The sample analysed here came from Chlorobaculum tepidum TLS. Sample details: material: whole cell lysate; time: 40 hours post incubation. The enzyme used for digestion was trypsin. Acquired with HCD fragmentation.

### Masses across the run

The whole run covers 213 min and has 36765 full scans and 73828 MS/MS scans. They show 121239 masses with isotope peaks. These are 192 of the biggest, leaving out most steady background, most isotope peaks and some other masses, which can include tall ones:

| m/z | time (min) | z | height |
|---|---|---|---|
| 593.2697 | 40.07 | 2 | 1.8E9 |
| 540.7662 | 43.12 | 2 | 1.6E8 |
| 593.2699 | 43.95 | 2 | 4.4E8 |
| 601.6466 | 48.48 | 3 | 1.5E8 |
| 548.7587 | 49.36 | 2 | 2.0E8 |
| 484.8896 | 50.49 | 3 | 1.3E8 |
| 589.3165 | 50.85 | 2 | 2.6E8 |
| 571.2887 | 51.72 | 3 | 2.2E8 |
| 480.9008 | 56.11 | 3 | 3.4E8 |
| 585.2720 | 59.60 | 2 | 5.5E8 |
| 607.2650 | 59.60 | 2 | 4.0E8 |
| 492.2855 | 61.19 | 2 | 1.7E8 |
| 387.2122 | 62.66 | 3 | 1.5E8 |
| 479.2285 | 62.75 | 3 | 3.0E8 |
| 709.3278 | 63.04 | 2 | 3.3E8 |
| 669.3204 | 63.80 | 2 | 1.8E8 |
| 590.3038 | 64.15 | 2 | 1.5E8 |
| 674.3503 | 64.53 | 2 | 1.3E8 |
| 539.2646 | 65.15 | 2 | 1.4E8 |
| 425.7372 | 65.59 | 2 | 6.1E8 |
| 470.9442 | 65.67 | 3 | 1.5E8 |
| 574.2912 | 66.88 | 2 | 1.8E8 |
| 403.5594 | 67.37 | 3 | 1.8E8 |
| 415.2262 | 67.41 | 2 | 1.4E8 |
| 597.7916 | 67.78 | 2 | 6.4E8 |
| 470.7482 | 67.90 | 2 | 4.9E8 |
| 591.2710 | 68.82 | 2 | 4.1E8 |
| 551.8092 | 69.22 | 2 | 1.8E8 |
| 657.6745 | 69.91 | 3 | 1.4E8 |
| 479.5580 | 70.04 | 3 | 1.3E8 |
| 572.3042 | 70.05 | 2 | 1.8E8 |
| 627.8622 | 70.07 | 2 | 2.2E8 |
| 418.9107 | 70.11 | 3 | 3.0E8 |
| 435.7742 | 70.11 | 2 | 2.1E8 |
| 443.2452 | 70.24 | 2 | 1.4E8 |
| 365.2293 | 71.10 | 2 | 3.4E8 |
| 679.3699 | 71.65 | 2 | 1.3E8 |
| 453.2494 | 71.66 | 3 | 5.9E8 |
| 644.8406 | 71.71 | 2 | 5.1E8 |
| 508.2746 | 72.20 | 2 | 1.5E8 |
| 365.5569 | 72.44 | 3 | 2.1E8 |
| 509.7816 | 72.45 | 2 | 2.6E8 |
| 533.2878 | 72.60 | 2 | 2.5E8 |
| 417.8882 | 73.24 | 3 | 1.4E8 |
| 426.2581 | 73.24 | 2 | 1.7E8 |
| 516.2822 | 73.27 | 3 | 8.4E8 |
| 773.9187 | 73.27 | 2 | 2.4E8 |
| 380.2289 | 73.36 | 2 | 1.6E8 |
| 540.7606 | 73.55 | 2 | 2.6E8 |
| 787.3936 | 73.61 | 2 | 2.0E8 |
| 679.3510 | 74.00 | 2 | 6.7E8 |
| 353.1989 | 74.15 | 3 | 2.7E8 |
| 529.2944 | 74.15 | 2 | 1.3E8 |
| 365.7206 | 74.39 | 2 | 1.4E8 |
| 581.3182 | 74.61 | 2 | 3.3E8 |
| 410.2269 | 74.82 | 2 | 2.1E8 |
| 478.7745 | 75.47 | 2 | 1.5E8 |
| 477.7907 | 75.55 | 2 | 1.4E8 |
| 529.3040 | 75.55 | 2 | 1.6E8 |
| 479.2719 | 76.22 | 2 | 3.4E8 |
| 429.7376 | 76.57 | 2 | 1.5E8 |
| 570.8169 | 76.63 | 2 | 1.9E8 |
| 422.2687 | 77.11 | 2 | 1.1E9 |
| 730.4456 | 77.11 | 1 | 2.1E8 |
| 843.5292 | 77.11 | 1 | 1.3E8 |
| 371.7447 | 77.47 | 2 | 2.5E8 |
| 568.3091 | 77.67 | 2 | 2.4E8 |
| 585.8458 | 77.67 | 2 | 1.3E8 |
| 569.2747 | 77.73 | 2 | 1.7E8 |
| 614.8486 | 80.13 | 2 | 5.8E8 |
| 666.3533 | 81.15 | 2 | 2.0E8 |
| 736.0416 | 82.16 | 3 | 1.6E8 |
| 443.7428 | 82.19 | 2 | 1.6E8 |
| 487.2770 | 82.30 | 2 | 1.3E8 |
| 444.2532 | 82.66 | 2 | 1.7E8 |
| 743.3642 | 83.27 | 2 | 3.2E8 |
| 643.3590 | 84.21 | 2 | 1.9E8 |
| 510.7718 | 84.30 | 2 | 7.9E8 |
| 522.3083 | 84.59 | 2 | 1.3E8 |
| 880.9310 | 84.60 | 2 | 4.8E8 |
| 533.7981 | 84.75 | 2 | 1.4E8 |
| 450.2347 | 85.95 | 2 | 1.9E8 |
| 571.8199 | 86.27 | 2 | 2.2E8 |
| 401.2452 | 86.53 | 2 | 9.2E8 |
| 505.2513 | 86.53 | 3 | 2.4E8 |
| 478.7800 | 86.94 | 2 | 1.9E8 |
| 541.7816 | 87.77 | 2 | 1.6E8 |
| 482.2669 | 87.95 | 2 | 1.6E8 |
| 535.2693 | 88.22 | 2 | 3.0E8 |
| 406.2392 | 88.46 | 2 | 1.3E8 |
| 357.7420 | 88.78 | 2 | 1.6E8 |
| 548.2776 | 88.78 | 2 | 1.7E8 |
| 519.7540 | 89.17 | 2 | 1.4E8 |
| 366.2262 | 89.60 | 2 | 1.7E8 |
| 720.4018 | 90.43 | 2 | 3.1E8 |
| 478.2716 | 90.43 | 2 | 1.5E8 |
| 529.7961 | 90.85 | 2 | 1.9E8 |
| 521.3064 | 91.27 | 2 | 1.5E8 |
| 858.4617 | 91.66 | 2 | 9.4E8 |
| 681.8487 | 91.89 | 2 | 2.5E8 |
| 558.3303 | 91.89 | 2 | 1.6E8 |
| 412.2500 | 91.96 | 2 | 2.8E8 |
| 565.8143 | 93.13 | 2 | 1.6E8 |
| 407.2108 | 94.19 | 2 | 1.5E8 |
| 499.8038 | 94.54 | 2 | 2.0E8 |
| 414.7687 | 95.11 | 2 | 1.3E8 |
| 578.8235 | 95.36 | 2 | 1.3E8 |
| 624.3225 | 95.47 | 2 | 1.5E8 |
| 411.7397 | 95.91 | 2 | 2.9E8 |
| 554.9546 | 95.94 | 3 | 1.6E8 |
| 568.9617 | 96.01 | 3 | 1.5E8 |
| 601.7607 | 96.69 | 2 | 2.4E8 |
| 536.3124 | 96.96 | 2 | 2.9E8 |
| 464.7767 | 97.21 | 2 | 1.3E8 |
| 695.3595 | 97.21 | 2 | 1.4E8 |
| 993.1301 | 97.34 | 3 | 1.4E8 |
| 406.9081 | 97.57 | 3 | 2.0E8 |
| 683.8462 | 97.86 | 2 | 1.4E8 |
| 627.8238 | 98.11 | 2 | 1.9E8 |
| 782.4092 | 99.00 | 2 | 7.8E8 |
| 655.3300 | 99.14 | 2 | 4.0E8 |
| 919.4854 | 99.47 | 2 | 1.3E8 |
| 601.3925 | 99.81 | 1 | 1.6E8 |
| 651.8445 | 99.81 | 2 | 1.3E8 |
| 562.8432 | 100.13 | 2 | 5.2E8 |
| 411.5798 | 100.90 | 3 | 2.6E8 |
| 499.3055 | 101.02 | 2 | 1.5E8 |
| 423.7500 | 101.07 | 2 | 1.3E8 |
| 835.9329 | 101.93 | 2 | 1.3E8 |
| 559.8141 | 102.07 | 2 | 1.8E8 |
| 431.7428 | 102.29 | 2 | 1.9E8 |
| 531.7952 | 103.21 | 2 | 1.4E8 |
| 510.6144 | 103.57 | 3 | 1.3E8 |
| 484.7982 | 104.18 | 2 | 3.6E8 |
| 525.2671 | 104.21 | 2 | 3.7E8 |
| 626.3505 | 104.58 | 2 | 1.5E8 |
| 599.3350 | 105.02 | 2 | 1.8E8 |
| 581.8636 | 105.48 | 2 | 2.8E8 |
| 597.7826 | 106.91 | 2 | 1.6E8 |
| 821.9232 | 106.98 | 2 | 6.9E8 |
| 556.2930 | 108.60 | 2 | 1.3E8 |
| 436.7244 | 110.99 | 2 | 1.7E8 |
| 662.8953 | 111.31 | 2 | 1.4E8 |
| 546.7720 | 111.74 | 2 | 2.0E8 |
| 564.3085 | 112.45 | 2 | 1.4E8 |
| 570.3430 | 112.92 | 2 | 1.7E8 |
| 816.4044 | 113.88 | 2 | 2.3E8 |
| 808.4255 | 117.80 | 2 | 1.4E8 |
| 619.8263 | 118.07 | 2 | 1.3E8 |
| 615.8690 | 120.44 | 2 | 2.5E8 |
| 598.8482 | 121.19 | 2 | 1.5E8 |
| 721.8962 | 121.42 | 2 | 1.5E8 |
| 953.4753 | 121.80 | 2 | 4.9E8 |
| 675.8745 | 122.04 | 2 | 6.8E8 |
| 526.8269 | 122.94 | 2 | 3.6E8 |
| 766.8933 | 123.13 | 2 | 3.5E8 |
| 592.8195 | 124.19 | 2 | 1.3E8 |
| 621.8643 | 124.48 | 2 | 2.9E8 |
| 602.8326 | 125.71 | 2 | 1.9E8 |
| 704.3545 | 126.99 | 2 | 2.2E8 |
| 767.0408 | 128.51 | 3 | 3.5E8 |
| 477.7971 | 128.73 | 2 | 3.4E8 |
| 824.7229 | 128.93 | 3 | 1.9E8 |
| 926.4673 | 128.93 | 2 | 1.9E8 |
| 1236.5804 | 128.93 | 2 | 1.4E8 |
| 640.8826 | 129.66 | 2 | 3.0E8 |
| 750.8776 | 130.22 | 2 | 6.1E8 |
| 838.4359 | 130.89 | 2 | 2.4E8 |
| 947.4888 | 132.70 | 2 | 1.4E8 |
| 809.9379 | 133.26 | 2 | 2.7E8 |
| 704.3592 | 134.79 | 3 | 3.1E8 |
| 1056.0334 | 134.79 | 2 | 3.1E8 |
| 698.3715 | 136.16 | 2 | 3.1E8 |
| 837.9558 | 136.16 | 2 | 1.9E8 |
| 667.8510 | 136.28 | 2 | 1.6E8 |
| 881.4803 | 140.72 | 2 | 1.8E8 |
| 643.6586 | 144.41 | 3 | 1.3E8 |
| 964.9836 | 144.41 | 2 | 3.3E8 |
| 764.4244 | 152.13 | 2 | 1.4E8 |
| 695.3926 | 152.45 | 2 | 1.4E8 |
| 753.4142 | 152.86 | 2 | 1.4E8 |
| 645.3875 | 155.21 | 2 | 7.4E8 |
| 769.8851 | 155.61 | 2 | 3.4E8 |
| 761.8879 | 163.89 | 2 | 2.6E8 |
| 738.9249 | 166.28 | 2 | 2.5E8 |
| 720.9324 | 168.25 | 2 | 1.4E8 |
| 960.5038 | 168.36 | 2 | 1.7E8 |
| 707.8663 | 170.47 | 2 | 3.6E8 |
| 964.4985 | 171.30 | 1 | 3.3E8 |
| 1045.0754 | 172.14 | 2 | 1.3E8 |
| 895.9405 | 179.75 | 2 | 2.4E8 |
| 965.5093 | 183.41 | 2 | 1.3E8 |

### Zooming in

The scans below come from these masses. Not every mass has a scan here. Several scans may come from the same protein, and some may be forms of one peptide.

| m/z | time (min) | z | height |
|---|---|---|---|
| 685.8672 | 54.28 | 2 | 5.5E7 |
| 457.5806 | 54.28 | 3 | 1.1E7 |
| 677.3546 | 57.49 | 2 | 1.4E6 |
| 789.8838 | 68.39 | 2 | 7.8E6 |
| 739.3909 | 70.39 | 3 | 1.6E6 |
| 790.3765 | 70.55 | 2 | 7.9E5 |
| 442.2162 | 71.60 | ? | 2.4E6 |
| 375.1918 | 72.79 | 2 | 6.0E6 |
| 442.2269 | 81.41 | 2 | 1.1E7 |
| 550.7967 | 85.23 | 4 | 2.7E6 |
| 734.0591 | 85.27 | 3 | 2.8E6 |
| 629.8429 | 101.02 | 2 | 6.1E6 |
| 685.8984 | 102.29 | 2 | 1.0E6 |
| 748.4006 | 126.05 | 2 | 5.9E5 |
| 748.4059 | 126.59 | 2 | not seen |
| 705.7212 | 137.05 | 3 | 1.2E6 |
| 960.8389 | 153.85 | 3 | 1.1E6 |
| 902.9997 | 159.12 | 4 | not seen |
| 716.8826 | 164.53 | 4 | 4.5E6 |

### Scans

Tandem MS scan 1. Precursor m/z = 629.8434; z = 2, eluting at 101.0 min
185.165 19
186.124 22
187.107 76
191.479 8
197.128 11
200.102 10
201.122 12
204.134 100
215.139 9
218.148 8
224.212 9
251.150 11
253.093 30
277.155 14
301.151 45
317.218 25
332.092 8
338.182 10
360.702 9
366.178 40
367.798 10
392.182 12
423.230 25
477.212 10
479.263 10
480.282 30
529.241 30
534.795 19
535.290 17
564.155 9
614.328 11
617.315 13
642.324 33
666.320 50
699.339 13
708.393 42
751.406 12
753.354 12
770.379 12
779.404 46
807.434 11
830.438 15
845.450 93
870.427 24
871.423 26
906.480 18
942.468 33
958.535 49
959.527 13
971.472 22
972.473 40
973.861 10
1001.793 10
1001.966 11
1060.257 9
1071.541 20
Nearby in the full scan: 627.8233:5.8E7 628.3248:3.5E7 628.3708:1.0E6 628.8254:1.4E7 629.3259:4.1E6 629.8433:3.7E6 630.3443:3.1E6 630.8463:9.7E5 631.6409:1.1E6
Ions assigned: y2-18 at 186.12; y2-17 at 187.11; int(AQ) at 200.10; y2 at 204.13; int(IH) at 251.15; int(HD) at 253.09; int(IY) at 277.16; b3 at 301.15; y3 at 317.22; int(IHD) at 366.18; int(DIY) at 392.18; y7^2 at 423.23; int(IHDI) at 479.26; y4 at 480.28; int(HDIY) at 529.24; y9-18^2 at 534.80; y9-17^2 at 535.29; b6 at 666.32; y6 at 708.39; a7 at 751.41; b7 at 779.40; y7 at 845.45; b8 at 942.47; y8 at 958.54
Peptide candidates:
1. TAQIHDIYLGK: almost certain, 99%
Protein: Phosphate-binding protein (CT0895, Q8KDZ9)

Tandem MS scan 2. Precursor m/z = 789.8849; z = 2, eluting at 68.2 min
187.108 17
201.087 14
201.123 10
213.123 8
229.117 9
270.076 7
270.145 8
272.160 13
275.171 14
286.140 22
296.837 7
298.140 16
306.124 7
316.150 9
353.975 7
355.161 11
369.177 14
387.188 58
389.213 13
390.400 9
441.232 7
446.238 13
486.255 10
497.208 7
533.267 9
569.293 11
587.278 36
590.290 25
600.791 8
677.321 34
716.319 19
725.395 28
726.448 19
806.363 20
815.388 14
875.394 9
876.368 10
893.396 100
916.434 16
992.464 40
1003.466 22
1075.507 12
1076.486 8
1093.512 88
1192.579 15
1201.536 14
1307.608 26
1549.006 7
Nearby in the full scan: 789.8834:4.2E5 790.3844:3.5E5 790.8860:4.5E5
Ions assigned: int(VS) at 187.11; y2-17 at 201.12; int(ID) at 229.12; b3 at 272.16; y3 at 275.17; int(GID) at 286.14; int(DVT-18) at 298.14; int(DVT) at 316.15; b4-18 at 369.18; b4 at 387.19; y4 at 389.21; y5 at 446.24; b5 at 486.26; y6 at 533.27; b6-18 at 569.29; y7 at 590.29; y8 at 677.32; y9 at 806.36; y10-17 at 876.37; y10 at 893.40; y11 at 992.46; y12-18 at 1075.51; y12-17 at 1076.49; y12 at 1093.51; y13 at 1192.58; y14 at 1307.61
Peptide candidates:
1. TGIDVTVSESGSGNGAK: almost certain, 99%
Protein: Phosphate-binding protein (CT0895, Q8KDZ9)

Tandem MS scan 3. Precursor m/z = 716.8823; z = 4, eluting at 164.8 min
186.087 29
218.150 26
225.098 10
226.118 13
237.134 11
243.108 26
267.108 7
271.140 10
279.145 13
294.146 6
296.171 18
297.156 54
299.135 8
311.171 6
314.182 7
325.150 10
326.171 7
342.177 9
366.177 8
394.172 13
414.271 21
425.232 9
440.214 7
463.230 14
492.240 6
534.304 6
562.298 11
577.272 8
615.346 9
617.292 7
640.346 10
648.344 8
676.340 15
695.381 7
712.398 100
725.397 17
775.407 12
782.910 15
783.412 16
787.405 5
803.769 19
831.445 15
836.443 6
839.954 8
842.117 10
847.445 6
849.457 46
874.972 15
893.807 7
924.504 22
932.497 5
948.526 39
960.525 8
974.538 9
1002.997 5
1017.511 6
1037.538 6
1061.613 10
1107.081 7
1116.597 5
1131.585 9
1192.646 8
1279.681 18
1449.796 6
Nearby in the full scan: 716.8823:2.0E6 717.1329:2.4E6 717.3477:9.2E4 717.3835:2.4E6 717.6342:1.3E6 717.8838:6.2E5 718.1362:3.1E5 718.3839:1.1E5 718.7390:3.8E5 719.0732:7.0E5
Ions assigned: b2 at 186.09; y2 at 218.15; b3-18 at 225.10; int(HV) at 237.13; b3 at 243.11; int(EH) at 267.11; int(NGV) at 271.14; int(PSN) at 299.14; int(VNP) at 311.17; a4 at 314.18; b4-17 at 325.15; int(PVE) at 326.17; b4 at 342.18; int(VEH) at 366.18; y4 at 414.27; y8^2 at 425.23; int(NPVE) at 440.21; int(PVEH) at 463.23; int(PVEHV) at 562.30; y6 at 615.35; y12^2 at 640.35; y20^3 at 695.38; y7 at 712.40; y14^2 at 725.40; y15^2 at 782.91; y15^2+i at 783.41; y23^3 at 803.77; y8-18 at 831.45; y8 at 849.46; y17^2 at 874.97; y26^3 at 893.81; y18^2 at 924.50; y9 at 948.53; b10 at 1017.51; y10 at 1061.61; y21^2 at 1107.08; y11 at 1192.65; y12 at 1279.68; y14 at 1449.80
Peptide candidates:
1. ANGVNPVEHVVALDGLSMIVHPSNPVAK: almost certain, 99%
Protein: Phosphate-binding protein (CT0895, Q8KDZ9)

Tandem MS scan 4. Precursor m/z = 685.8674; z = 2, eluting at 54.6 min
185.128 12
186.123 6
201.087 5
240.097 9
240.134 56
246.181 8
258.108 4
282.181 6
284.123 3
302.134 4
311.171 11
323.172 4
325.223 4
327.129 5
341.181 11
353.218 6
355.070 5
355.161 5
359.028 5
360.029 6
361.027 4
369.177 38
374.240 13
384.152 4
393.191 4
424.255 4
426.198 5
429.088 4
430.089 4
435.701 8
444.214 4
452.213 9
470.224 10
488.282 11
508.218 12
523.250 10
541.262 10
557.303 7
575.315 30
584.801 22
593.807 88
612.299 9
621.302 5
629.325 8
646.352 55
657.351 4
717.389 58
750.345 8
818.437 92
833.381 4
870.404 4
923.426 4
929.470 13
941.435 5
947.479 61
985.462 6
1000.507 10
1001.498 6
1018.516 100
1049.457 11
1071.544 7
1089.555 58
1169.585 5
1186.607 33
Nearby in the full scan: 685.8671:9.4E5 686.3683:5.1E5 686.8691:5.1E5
Ions assigned: b2 at 185.13; int(AE) at 201.09; int(APA) at 240.13; y2 at 246.18; b3 at 282.18; int(AET-18) at 284.12; int(AET) at 302.13; int(APAA) at 311.17; a4 at 325.22; b4 at 353.22; int(PAAE) at 369.18; y4 at 374.24; b5 at 424.26; int(PAAET) at 470.22; y5 at 488.28; int(PAAETA) at 541.26; y6-18 at 557.30; y6 at 575.32; y13-18^2 at 584.80; y13^2 at 593.81; y14^2 at 629.33; y7 at 646.35; y8 at 717.39; y9 at 818.44; y10-18 at 929.47; y10 at 947.48; y11-18 at 1000.51; y11-17 at 1001.50; y11 at 1018.52; y12-18 at 1071.54; y12 at 1089.56; y13-17 at 1169.59; y13 at 1186.61
Peptide candidates:
1. IAPAAETAASNGAVK: almost certain, 99%
Protein: Phosphate-binding protein (CT0895, Q8KDZ9)

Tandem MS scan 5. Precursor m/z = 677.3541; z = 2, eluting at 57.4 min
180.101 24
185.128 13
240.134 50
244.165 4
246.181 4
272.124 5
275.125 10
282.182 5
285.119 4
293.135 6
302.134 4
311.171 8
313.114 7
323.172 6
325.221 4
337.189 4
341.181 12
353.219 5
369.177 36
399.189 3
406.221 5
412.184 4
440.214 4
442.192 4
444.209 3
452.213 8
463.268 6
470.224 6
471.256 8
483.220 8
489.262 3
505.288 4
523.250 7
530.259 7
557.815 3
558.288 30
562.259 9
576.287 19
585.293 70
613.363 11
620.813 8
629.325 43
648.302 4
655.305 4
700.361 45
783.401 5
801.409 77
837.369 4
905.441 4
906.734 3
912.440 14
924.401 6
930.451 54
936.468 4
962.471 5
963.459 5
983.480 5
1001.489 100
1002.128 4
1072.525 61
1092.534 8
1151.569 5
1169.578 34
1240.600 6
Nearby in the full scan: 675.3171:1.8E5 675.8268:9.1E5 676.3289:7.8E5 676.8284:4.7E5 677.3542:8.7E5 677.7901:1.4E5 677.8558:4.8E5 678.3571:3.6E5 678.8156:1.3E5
Relative to scan 4, this peptide measures about 17.03 Da lighter. Recurring here: that scan's b2, b3, b4 and y2. Shifted by that mass: scan 4's y5 to 471.26, y6 to 558.29, y7 to 629.33, y8 to 700.36, y9 to 801.41.
Ions assigned: b2 at 185.13; int(APA) at 240.13; y2 at 246.18; int(AAE) at 272.12; b3 at 282.18; int(AET) at 302.13; int(APAA) at 311.17; int(ASN(-nh3)G) at 313.11; a4 at 325.22; b4 at 353.22; int(PAAE) at 369.18; int(PAAET) at 470.22; y5 at 471.26; y6 at 558.29; y13-18^2 at 576.29; y13^2 at 585.29; y14^2 at 620.81; y7 at 629.33; y8 at 700.36; y9-18 at 783.40; y9 at 801.41; y10-18 at 912.44; y10 at 930.45; y11-18 at 983.48; y11 at 1001.49; y12 at 1072.53; y13-18 at 1151.57; y13 at 1169.58
Peptide candidates:
1. IAPAAETAASN(-nh3)GAVK: more likely than not, 70%
2. another sequence or form: less likely, 30%
Protein: Phosphate-binding protein (CT0895, Q8KDZ9), if the peptide is right

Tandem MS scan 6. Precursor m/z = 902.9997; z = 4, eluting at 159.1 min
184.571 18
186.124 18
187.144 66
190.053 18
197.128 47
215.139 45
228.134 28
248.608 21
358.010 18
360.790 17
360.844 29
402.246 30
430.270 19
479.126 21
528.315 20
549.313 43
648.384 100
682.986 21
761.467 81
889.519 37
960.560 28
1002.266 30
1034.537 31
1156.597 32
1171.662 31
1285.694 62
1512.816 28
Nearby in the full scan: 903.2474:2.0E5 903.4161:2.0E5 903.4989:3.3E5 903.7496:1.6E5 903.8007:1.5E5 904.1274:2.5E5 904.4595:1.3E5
Ions assigned: int(GK) at 186.12; a2 at 187.14; b2-18 at 197.13; b2 at 215.14; int(QV) at 228.13; y3 at 402.25; y4 at 549.31; y5 at 648.38; y6 at 761.47; y7 at 889.52; y8 at 960.56; b10 at 1156.60; y10 at 1171.66; y12 at 1285.69; y14 at 1512.82
Peptide candidates:
1. LTTAQIHDIYLGKITNWKQVGGPNAQIVFVQR: highly likely, 90%
Protein: Phosphate-binding protein (CT0895, Q8KDZ9)

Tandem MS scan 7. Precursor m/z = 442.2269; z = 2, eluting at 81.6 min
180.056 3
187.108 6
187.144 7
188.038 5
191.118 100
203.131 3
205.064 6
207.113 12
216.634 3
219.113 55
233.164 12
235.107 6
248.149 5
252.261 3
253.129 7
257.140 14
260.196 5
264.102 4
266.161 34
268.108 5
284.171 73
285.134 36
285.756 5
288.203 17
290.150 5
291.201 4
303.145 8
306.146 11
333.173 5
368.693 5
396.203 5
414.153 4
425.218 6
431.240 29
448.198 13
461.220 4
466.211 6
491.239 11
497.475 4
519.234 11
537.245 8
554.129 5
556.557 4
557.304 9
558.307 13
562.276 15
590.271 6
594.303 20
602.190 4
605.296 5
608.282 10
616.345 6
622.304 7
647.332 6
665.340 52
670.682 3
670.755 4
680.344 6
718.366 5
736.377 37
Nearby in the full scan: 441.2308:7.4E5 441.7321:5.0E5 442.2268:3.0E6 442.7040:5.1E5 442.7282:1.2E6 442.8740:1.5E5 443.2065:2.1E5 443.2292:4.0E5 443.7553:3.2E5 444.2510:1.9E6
Ions assigned: a2 at 191.12; int(AY-28) at 207.11; b2 at 219.11; int(AY) at 235.11; int(FH-28) at 257.14; y2-18 at 266.16; y2 at 284.17; int(FH) at 285.13; b3 at 290.15; int(AAY) at 306.15; y5^2 at 333.17; y6^2 at 368.69; y3 at 431.24; int(YFH) at 448.20; int(AYFH) at 519.23; y4 at 594.30; y5 at 665.34; y6 at 736.38
Peptide candidates:
1. FAAYFHK: almost certain, 98%
Protein: Phosphate-binding protein (CT0895, Q8KDZ9)

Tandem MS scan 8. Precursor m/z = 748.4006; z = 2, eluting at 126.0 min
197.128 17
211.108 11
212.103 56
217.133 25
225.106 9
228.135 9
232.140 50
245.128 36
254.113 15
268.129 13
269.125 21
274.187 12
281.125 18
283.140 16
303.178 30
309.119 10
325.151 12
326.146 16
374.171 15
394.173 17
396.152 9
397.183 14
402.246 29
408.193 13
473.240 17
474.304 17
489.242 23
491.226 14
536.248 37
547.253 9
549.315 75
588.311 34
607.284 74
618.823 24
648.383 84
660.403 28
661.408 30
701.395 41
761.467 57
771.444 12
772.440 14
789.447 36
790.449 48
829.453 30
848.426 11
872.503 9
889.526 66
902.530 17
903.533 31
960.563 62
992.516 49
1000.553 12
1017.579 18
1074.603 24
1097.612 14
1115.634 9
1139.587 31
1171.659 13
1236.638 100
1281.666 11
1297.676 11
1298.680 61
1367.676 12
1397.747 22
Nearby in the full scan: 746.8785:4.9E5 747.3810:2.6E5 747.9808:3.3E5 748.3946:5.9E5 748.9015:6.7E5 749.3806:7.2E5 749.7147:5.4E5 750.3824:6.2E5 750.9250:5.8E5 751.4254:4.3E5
Relative to scan 6, the neutral mass is about 2113.18 Da lighter. The peaks in common include that scan's y3, y4, y5, y6, y7, y8 and y10.
Ions assigned: b2 at 211.11; int(GGP) at 212.10; b3 at 268.13; int(GPN) at 269.13; int(PNA) at 283.14; y2 at 303.18; b4 at 325.15; int(GGPN) at 326.15; y3 at 402.25; b6 at 536.25; y4 at 549.32; b7 at 607.28; y5 at 648.38; y6 at 761.47; b9 at 848.43; y7-17 at 872.50; y7 at 889.53; y8 at 960.56; y9 at 1074.60; y10 at 1171.66
Peptide candidates:
1. (pyro)-QVGGPNAQIVFVQR: highly likely, 90%
Protein: Phosphate-binding protein (CT0895, Q8KDZ9)
Probable co-eluting peptide: KMPFYQIVAADGR [z=2] - y2 at 232.14; y5 at 489.24; y6 at 588.31; y7 at 701.40; y8 at 829.45; y9 at 992.52; y10 at 1139.59; y11 at 1236.64; y12 at 1367.68

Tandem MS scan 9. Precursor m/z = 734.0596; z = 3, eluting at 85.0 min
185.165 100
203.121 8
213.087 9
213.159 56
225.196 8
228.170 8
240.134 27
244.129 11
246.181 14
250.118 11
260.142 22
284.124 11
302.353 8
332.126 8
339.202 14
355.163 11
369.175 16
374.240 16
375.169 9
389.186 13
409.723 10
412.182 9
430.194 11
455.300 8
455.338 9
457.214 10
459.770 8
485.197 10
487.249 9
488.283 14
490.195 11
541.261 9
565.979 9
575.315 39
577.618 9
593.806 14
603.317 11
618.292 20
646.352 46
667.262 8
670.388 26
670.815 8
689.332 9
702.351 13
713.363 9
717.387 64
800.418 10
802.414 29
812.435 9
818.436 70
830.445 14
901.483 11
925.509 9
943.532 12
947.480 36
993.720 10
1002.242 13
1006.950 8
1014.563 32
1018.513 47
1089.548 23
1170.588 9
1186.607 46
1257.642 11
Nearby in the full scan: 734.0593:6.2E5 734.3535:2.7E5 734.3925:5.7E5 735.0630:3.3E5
Compared with scan 4, the neutral mass is about 829.44 Da heavier. Recurring here: that scan's y7, y8, y9, y10, y11, y12, y13 and y13^2. Moved by the same mass: scan 4's b2 to 1014.56 (b9 here).
Ions assigned: a2 at 185.17; b2 at 213.16; y2-18 at 228.17; int(APA) at 240.13; int(KD) at 244.13; y2 at 246.18; int(MK) at 260.14; int(PAAE) at 369.18; y4 at 374.24; int(MKD) at 375.17; y9^2 at 409.72; int(KDDK) at 487.25; y5 at 488.28; int(MKDD) at 490.20; int(PAAETA) at 541.26; y6 at 575.32; y13^2 at 593.81; y7 at 646.35; b6 at 702.35; y8 at 717.39; y9-18 at 800.42; b7-18 at 812.44; y9 at 818.44; b7 at 830.45; b8-18 at 925.51; b8 at 943.53; y10 at 947.48; b9 at 1014.56; y11 at 1018.51; y12 at 1089.55; y13 at 1186.61; y14 at 1257.64
Peptide candidates:
1. LVMKDDKIAPAAETAASNGAVK: almost certain, 99%
Protein: Phosphate-binding protein (CT0895, Q8KDZ9)

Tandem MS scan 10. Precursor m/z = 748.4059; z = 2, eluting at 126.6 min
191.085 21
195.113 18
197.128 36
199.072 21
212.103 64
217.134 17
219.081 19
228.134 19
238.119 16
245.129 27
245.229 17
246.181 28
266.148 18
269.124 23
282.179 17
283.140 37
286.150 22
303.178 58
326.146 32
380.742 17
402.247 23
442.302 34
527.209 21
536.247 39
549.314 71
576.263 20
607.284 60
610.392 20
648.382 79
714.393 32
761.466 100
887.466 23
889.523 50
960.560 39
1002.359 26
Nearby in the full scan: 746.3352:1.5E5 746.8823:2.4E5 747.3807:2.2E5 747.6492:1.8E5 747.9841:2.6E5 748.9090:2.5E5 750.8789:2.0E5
The same precursor as scan 8. The peaks in common include that scan's b7, y2, y3, y4, y5, y6, y7 and y8.
Ions assigned: int(PN) at 212.10; int(VQ) at 228.13; int(GPN) at 269.12; int(PNA) at 283.14; y2-17 at 286.15; y2 at 303.18; int(GGPN) at 326.15; y3 at 402.25; b6 at 536.25; y4 at 549.31; b7 at 607.28; y5 at 648.38; y6 at 761.47; y7 at 889.52; y8 at 960.56
Peptide candidates:
1. (pyro)-QVGGPNAQIVFVQR: almost certain, 99%
Protein: Phosphate-binding protein (CT0895, Q8KDZ9)

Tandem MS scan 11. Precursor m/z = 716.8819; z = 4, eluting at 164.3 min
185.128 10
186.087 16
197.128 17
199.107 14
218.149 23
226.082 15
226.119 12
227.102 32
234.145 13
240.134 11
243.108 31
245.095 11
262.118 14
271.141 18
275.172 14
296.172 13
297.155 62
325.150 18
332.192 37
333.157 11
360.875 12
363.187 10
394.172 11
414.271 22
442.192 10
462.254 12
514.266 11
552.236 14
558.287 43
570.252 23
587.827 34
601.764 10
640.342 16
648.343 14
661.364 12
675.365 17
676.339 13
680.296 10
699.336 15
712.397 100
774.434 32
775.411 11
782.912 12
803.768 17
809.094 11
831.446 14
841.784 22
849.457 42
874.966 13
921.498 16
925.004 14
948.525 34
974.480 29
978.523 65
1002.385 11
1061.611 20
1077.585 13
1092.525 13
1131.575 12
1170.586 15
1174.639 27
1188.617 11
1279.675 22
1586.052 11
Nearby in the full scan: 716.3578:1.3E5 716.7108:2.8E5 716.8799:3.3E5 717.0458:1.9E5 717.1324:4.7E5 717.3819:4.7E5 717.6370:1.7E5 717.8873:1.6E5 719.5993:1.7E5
Same precursor as scan 3. The peaks in common include scan 3's y8, y9, y10, y12, y12^2, y15^2, y17^2 and y23^3.
Ions assigned: b2 at 186.09; y2 at 218.15; b3-17 at 226.08; b3 at 243.11; int(NGV) at 271.14; b4-17 at 325.15; y4 at 414.27; y11-18^2 at 587.83; y12^2 at 640.34; int(PVEHVV) at 661.36; y7 at 712.40; y15^2 at 782.91; y23^3 at 803.77; y8-18 at 831.45; y24^3 at 841.78; y8 at 849.46; y17^2 at 874.97; y9 at 948.53; y10 at 1061.61; b12-17 at 1170.59; y11-18 at 1174.64; y12 at 1279.68
Peptide candidates:
1. ANGVNPVEHVVALDGLSMIVHPSNPVAK: highly likely, 90%
Protein: Phosphate-binding protein (CT0895, Q8KDZ9)

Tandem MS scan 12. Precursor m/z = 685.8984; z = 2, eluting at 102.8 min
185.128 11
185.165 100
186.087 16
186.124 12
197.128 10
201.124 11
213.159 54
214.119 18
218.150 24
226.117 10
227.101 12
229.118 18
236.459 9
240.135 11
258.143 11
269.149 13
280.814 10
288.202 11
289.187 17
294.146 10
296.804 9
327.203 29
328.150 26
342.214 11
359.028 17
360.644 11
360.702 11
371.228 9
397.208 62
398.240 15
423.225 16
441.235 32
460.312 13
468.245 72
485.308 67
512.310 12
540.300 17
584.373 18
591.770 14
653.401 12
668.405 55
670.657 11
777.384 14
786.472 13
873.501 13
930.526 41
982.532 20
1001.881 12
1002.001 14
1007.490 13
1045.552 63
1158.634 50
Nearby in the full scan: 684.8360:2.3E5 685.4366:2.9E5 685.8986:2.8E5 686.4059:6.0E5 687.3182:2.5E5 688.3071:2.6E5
Ions assigned: int(IA) at 185.13; a2 at 185.17; y2-17 at 201.12; b2 at 213.16; y2 at 218.15; int(ID) at 229.12; int(TVG-18) at 240.14; int(TVG) at 258.14; y5 at 485.31; y6 at 584.37; y8 at 786.47; y9 at 873.50; y10 at 930.53; y11 at 1045.55; y12 at 1158.63
Peptide candidates:
1. IVIDGSTTVGPIAK: almost certain, 99%
Protein: Phosphate-binding protein (CT0895, Q8KDZ9)

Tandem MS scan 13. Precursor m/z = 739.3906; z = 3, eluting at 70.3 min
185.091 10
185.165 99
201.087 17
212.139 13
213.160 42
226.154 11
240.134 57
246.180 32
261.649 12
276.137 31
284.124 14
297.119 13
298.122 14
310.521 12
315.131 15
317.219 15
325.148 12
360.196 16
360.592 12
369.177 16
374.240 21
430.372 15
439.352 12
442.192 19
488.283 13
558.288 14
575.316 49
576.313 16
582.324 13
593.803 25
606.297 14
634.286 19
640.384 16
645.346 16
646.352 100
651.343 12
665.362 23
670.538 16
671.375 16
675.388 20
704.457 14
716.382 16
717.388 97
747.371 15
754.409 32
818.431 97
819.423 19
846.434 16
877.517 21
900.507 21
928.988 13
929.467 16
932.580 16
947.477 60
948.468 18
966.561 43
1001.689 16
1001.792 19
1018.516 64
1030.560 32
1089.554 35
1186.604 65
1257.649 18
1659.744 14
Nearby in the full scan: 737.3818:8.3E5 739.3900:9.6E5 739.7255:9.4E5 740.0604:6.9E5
Relative to scan 9, this peptide measures about 15.99 Da heavier. The peaks in common include that scan's y8, y9, y10, y11, y12, y13, y13^2 and y14. Shifted by that mass: scan 9's b7 to 846.43, b9 to 1030.56.
Ions assigned: a2 at 185.17; int(AE) at 201.09; b2 at 213.16; int(APA) at 240.13; y2 at 246.18; int(M(ox)K) at 276.14; y3 at 317.22; b3 at 360.20; int(PAAE) at 369.18; y4 at 374.24; b4 at 488.28; y6-17 at 558.29; y6 at 575.32; y13^2 at 593.80; y7 at 646.35; y8 at 717.39; y9 at 818.43; b7 at 846.43; y19^2 at 928.99; y10-18 at 929.47; y10 at 947.48; b9-64 at 966.56; y11 at 1018.52; b9 at 1030.56; y12 at 1089.55; y13 at 1186.60; y14 at 1257.65
Peptide candidates:
1. LVM(ox)KDDKIAPAAETAASNGAVK: almost certain, 99%
Protein: Phosphate-binding protein (CT0895, Q8KDZ9)

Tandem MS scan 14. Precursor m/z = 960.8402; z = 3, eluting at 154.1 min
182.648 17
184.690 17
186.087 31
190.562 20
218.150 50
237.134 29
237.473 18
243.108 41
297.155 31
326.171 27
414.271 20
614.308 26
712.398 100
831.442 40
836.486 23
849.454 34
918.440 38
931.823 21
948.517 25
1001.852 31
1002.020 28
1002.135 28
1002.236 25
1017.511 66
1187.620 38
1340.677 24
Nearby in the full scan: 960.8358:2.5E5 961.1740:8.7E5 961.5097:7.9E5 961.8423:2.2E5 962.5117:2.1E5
Relative to scan 3, the neutral mass is about 16.00 Da heavier. Shared peaks include scan 3's b2, b3, b10, y2, y4, y7, y8 and y9.
Ions assigned: b2 at 186.09; y2 at 218.15; int(HV) at 237.13; b3 at 243.11; int(PVE) at 326.17; y4 at 414.27; y7 at 712.40; y8-18 at 831.44; y8 at 849.45; b9 at 918.44; y9 at 948.52; b10 at 1017.51; b12 at 1187.62
Peptide candidates:
1. ANGVNPVEHVVALDGLSM(ox)IVHPSNPVAK: highly likely, 90%
Protein: Phosphate-binding protein (CT0895, Q8KDZ9)

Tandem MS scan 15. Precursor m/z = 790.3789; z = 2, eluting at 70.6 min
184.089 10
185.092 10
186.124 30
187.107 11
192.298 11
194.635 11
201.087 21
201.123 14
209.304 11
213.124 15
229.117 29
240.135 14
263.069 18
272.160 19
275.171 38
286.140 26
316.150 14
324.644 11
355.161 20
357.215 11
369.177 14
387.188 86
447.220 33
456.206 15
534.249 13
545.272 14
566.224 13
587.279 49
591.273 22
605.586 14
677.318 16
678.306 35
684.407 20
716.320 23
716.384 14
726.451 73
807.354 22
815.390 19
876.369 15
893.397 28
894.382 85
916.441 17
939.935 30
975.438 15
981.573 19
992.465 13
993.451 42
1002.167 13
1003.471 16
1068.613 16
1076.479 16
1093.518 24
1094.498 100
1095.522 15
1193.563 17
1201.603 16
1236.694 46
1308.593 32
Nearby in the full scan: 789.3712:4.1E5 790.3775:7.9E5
Against scan 2, the neutral mass is about 0.99 Da heavier. The peaks in common include scan 2's b3, b4 and y3. Shifted by that mass: scan 2's y5 to 447.22, y6 to 534.25, y7 to 591.27, y8 to 678.31, y9 to 807.35.
Ions assigned: int(VS) at 187.11; y2-17 at 201.12; int(ID) at 229.12; b3 at 272.16; y3 at 275.17; int(GID) at 286.14; int(DVT) at 316.15; b4-18 at 369.18; b4 at 387.19; y5 at 447.22; y6 at 534.25; y7 at 591.27; y8 at 678.31; y9 at 807.35; y10-18 at 876.37; y10 at 894.38; y11-18 at 975.44; y11 at 993.45; y12-18 at 1076.48; y12 at 1094.50; y13 at 1193.56; y14 at 1308.59
Peptide candidates:
1. TGIDVTVSESGSGN(deam)GAK: almost certain, 98%
Protein: Phosphate-binding protein (CT0895, Q8KDZ9)

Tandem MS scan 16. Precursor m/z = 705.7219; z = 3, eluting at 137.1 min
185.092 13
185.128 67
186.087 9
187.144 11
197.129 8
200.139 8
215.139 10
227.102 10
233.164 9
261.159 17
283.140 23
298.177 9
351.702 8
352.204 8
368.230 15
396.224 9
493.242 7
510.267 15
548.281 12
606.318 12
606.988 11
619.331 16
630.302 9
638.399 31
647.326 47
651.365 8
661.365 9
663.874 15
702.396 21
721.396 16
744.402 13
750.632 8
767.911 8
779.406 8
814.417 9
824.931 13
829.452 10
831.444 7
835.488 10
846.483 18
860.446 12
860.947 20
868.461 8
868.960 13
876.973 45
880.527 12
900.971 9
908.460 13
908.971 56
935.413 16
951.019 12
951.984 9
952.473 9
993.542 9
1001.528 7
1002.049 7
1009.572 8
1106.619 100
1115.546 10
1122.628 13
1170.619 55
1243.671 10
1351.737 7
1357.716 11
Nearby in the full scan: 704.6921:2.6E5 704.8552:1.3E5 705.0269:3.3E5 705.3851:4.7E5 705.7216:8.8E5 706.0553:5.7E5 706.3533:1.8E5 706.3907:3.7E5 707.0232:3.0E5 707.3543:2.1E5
Ions assigned: a2 at 187.14; b2-18 at 197.13; b2 at 215.14; b3-18 at 298.18; y4 at 548.28; y5 at 661.37; y12^2 at 744.40; y7-17 at 829.45; y7 at 846.48; y16^2 at 951.02; b9 at 993.54; y17^2 at 1001.53; y9 at 1122.63
Peptide candidates:
1. LTTAQIHDIYLGKITNWK: highly likely, 90%
Protein: Phosphate-binding protein (CT0895, Q8KDZ9)

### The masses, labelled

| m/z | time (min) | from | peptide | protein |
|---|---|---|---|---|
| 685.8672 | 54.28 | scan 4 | IAPAAETAASNGAVK | Phosphate-binding protein (Q8KDZ9) |
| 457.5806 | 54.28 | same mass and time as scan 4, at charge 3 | IAPAAETAASNGAVK | Phosphate-binding protein (Q8KDZ9) |
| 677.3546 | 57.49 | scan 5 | IAPAAETAASN(-nh3)GAVK (uncertain) | Phosphate-binding protein (Q8KDZ9), if the peptide is right |
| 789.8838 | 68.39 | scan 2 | TGIDVTVSESGSGNGAK | Phosphate-binding protein (Q8KDZ9) |
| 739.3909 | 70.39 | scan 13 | LVM(ox)KDDKIAPAAETAASNGAVK | Phosphate-binding protein (Q8KDZ9) |
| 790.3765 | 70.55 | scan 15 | TGIDVTVSESGSGN(deam)GAK | Phosphate-binding protein (Q8KDZ9) |
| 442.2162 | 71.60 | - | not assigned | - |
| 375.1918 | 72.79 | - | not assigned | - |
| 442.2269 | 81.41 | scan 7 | FAAYFHK | Phosphate-binding protein (Q8KDZ9) |
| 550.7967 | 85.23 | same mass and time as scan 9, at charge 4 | LVMKDDKIAPAAETAASNGAVK | Phosphate-binding protein (Q8KDZ9) |
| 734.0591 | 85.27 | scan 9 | LVMKDDKIAPAAETAASNGAVK | Phosphate-binding protein (Q8KDZ9) |
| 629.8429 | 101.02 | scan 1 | TAQIHDIYLGK | Phosphate-binding protein (Q8KDZ9) |
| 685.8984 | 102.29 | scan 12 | IVIDGSTTVGPIAK | Phosphate-binding protein (Q8KDZ9) |
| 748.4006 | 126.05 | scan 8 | (pyro)-QVGGPNAQIVFVQR | Phosphate-binding protein (Q8KDZ9) |
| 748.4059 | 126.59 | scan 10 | (pyro)-QVGGPNAQIVFVQR | Phosphate-binding protein (Q8KDZ9) |
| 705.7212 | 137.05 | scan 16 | LTTAQIHDIYLGKITNWK | Phosphate-binding protein (Q8KDZ9) |
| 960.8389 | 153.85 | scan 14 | ANGVNPVEHVVALDGLSM(ox)IVHPSNPVAK | Phosphate-binding protein (Q8KDZ9) |
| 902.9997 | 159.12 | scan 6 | LTTAQIHDIYLGKITNWKQVGGPNAQIVFVQR | Phosphate-binding protein (Q8KDZ9) |
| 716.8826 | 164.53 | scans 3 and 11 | ANGVNPVEHVVALDGLSMIVHPSNPVAK | Phosphate-binding protein (Q8KDZ9) |

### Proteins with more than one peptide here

- Scans 1, 2, 3, 4, 6, 7, 8, 9, 10, 11, 12, 13, 14, 15 and 16: 10 peptides of Phosphate-binding protein (CT0895, Q8KDZ9). These scans cover residues 28-41, 43-49, 51-67, 93-152 and 165-186 of its 270 residues. Scan 5 may belong here too.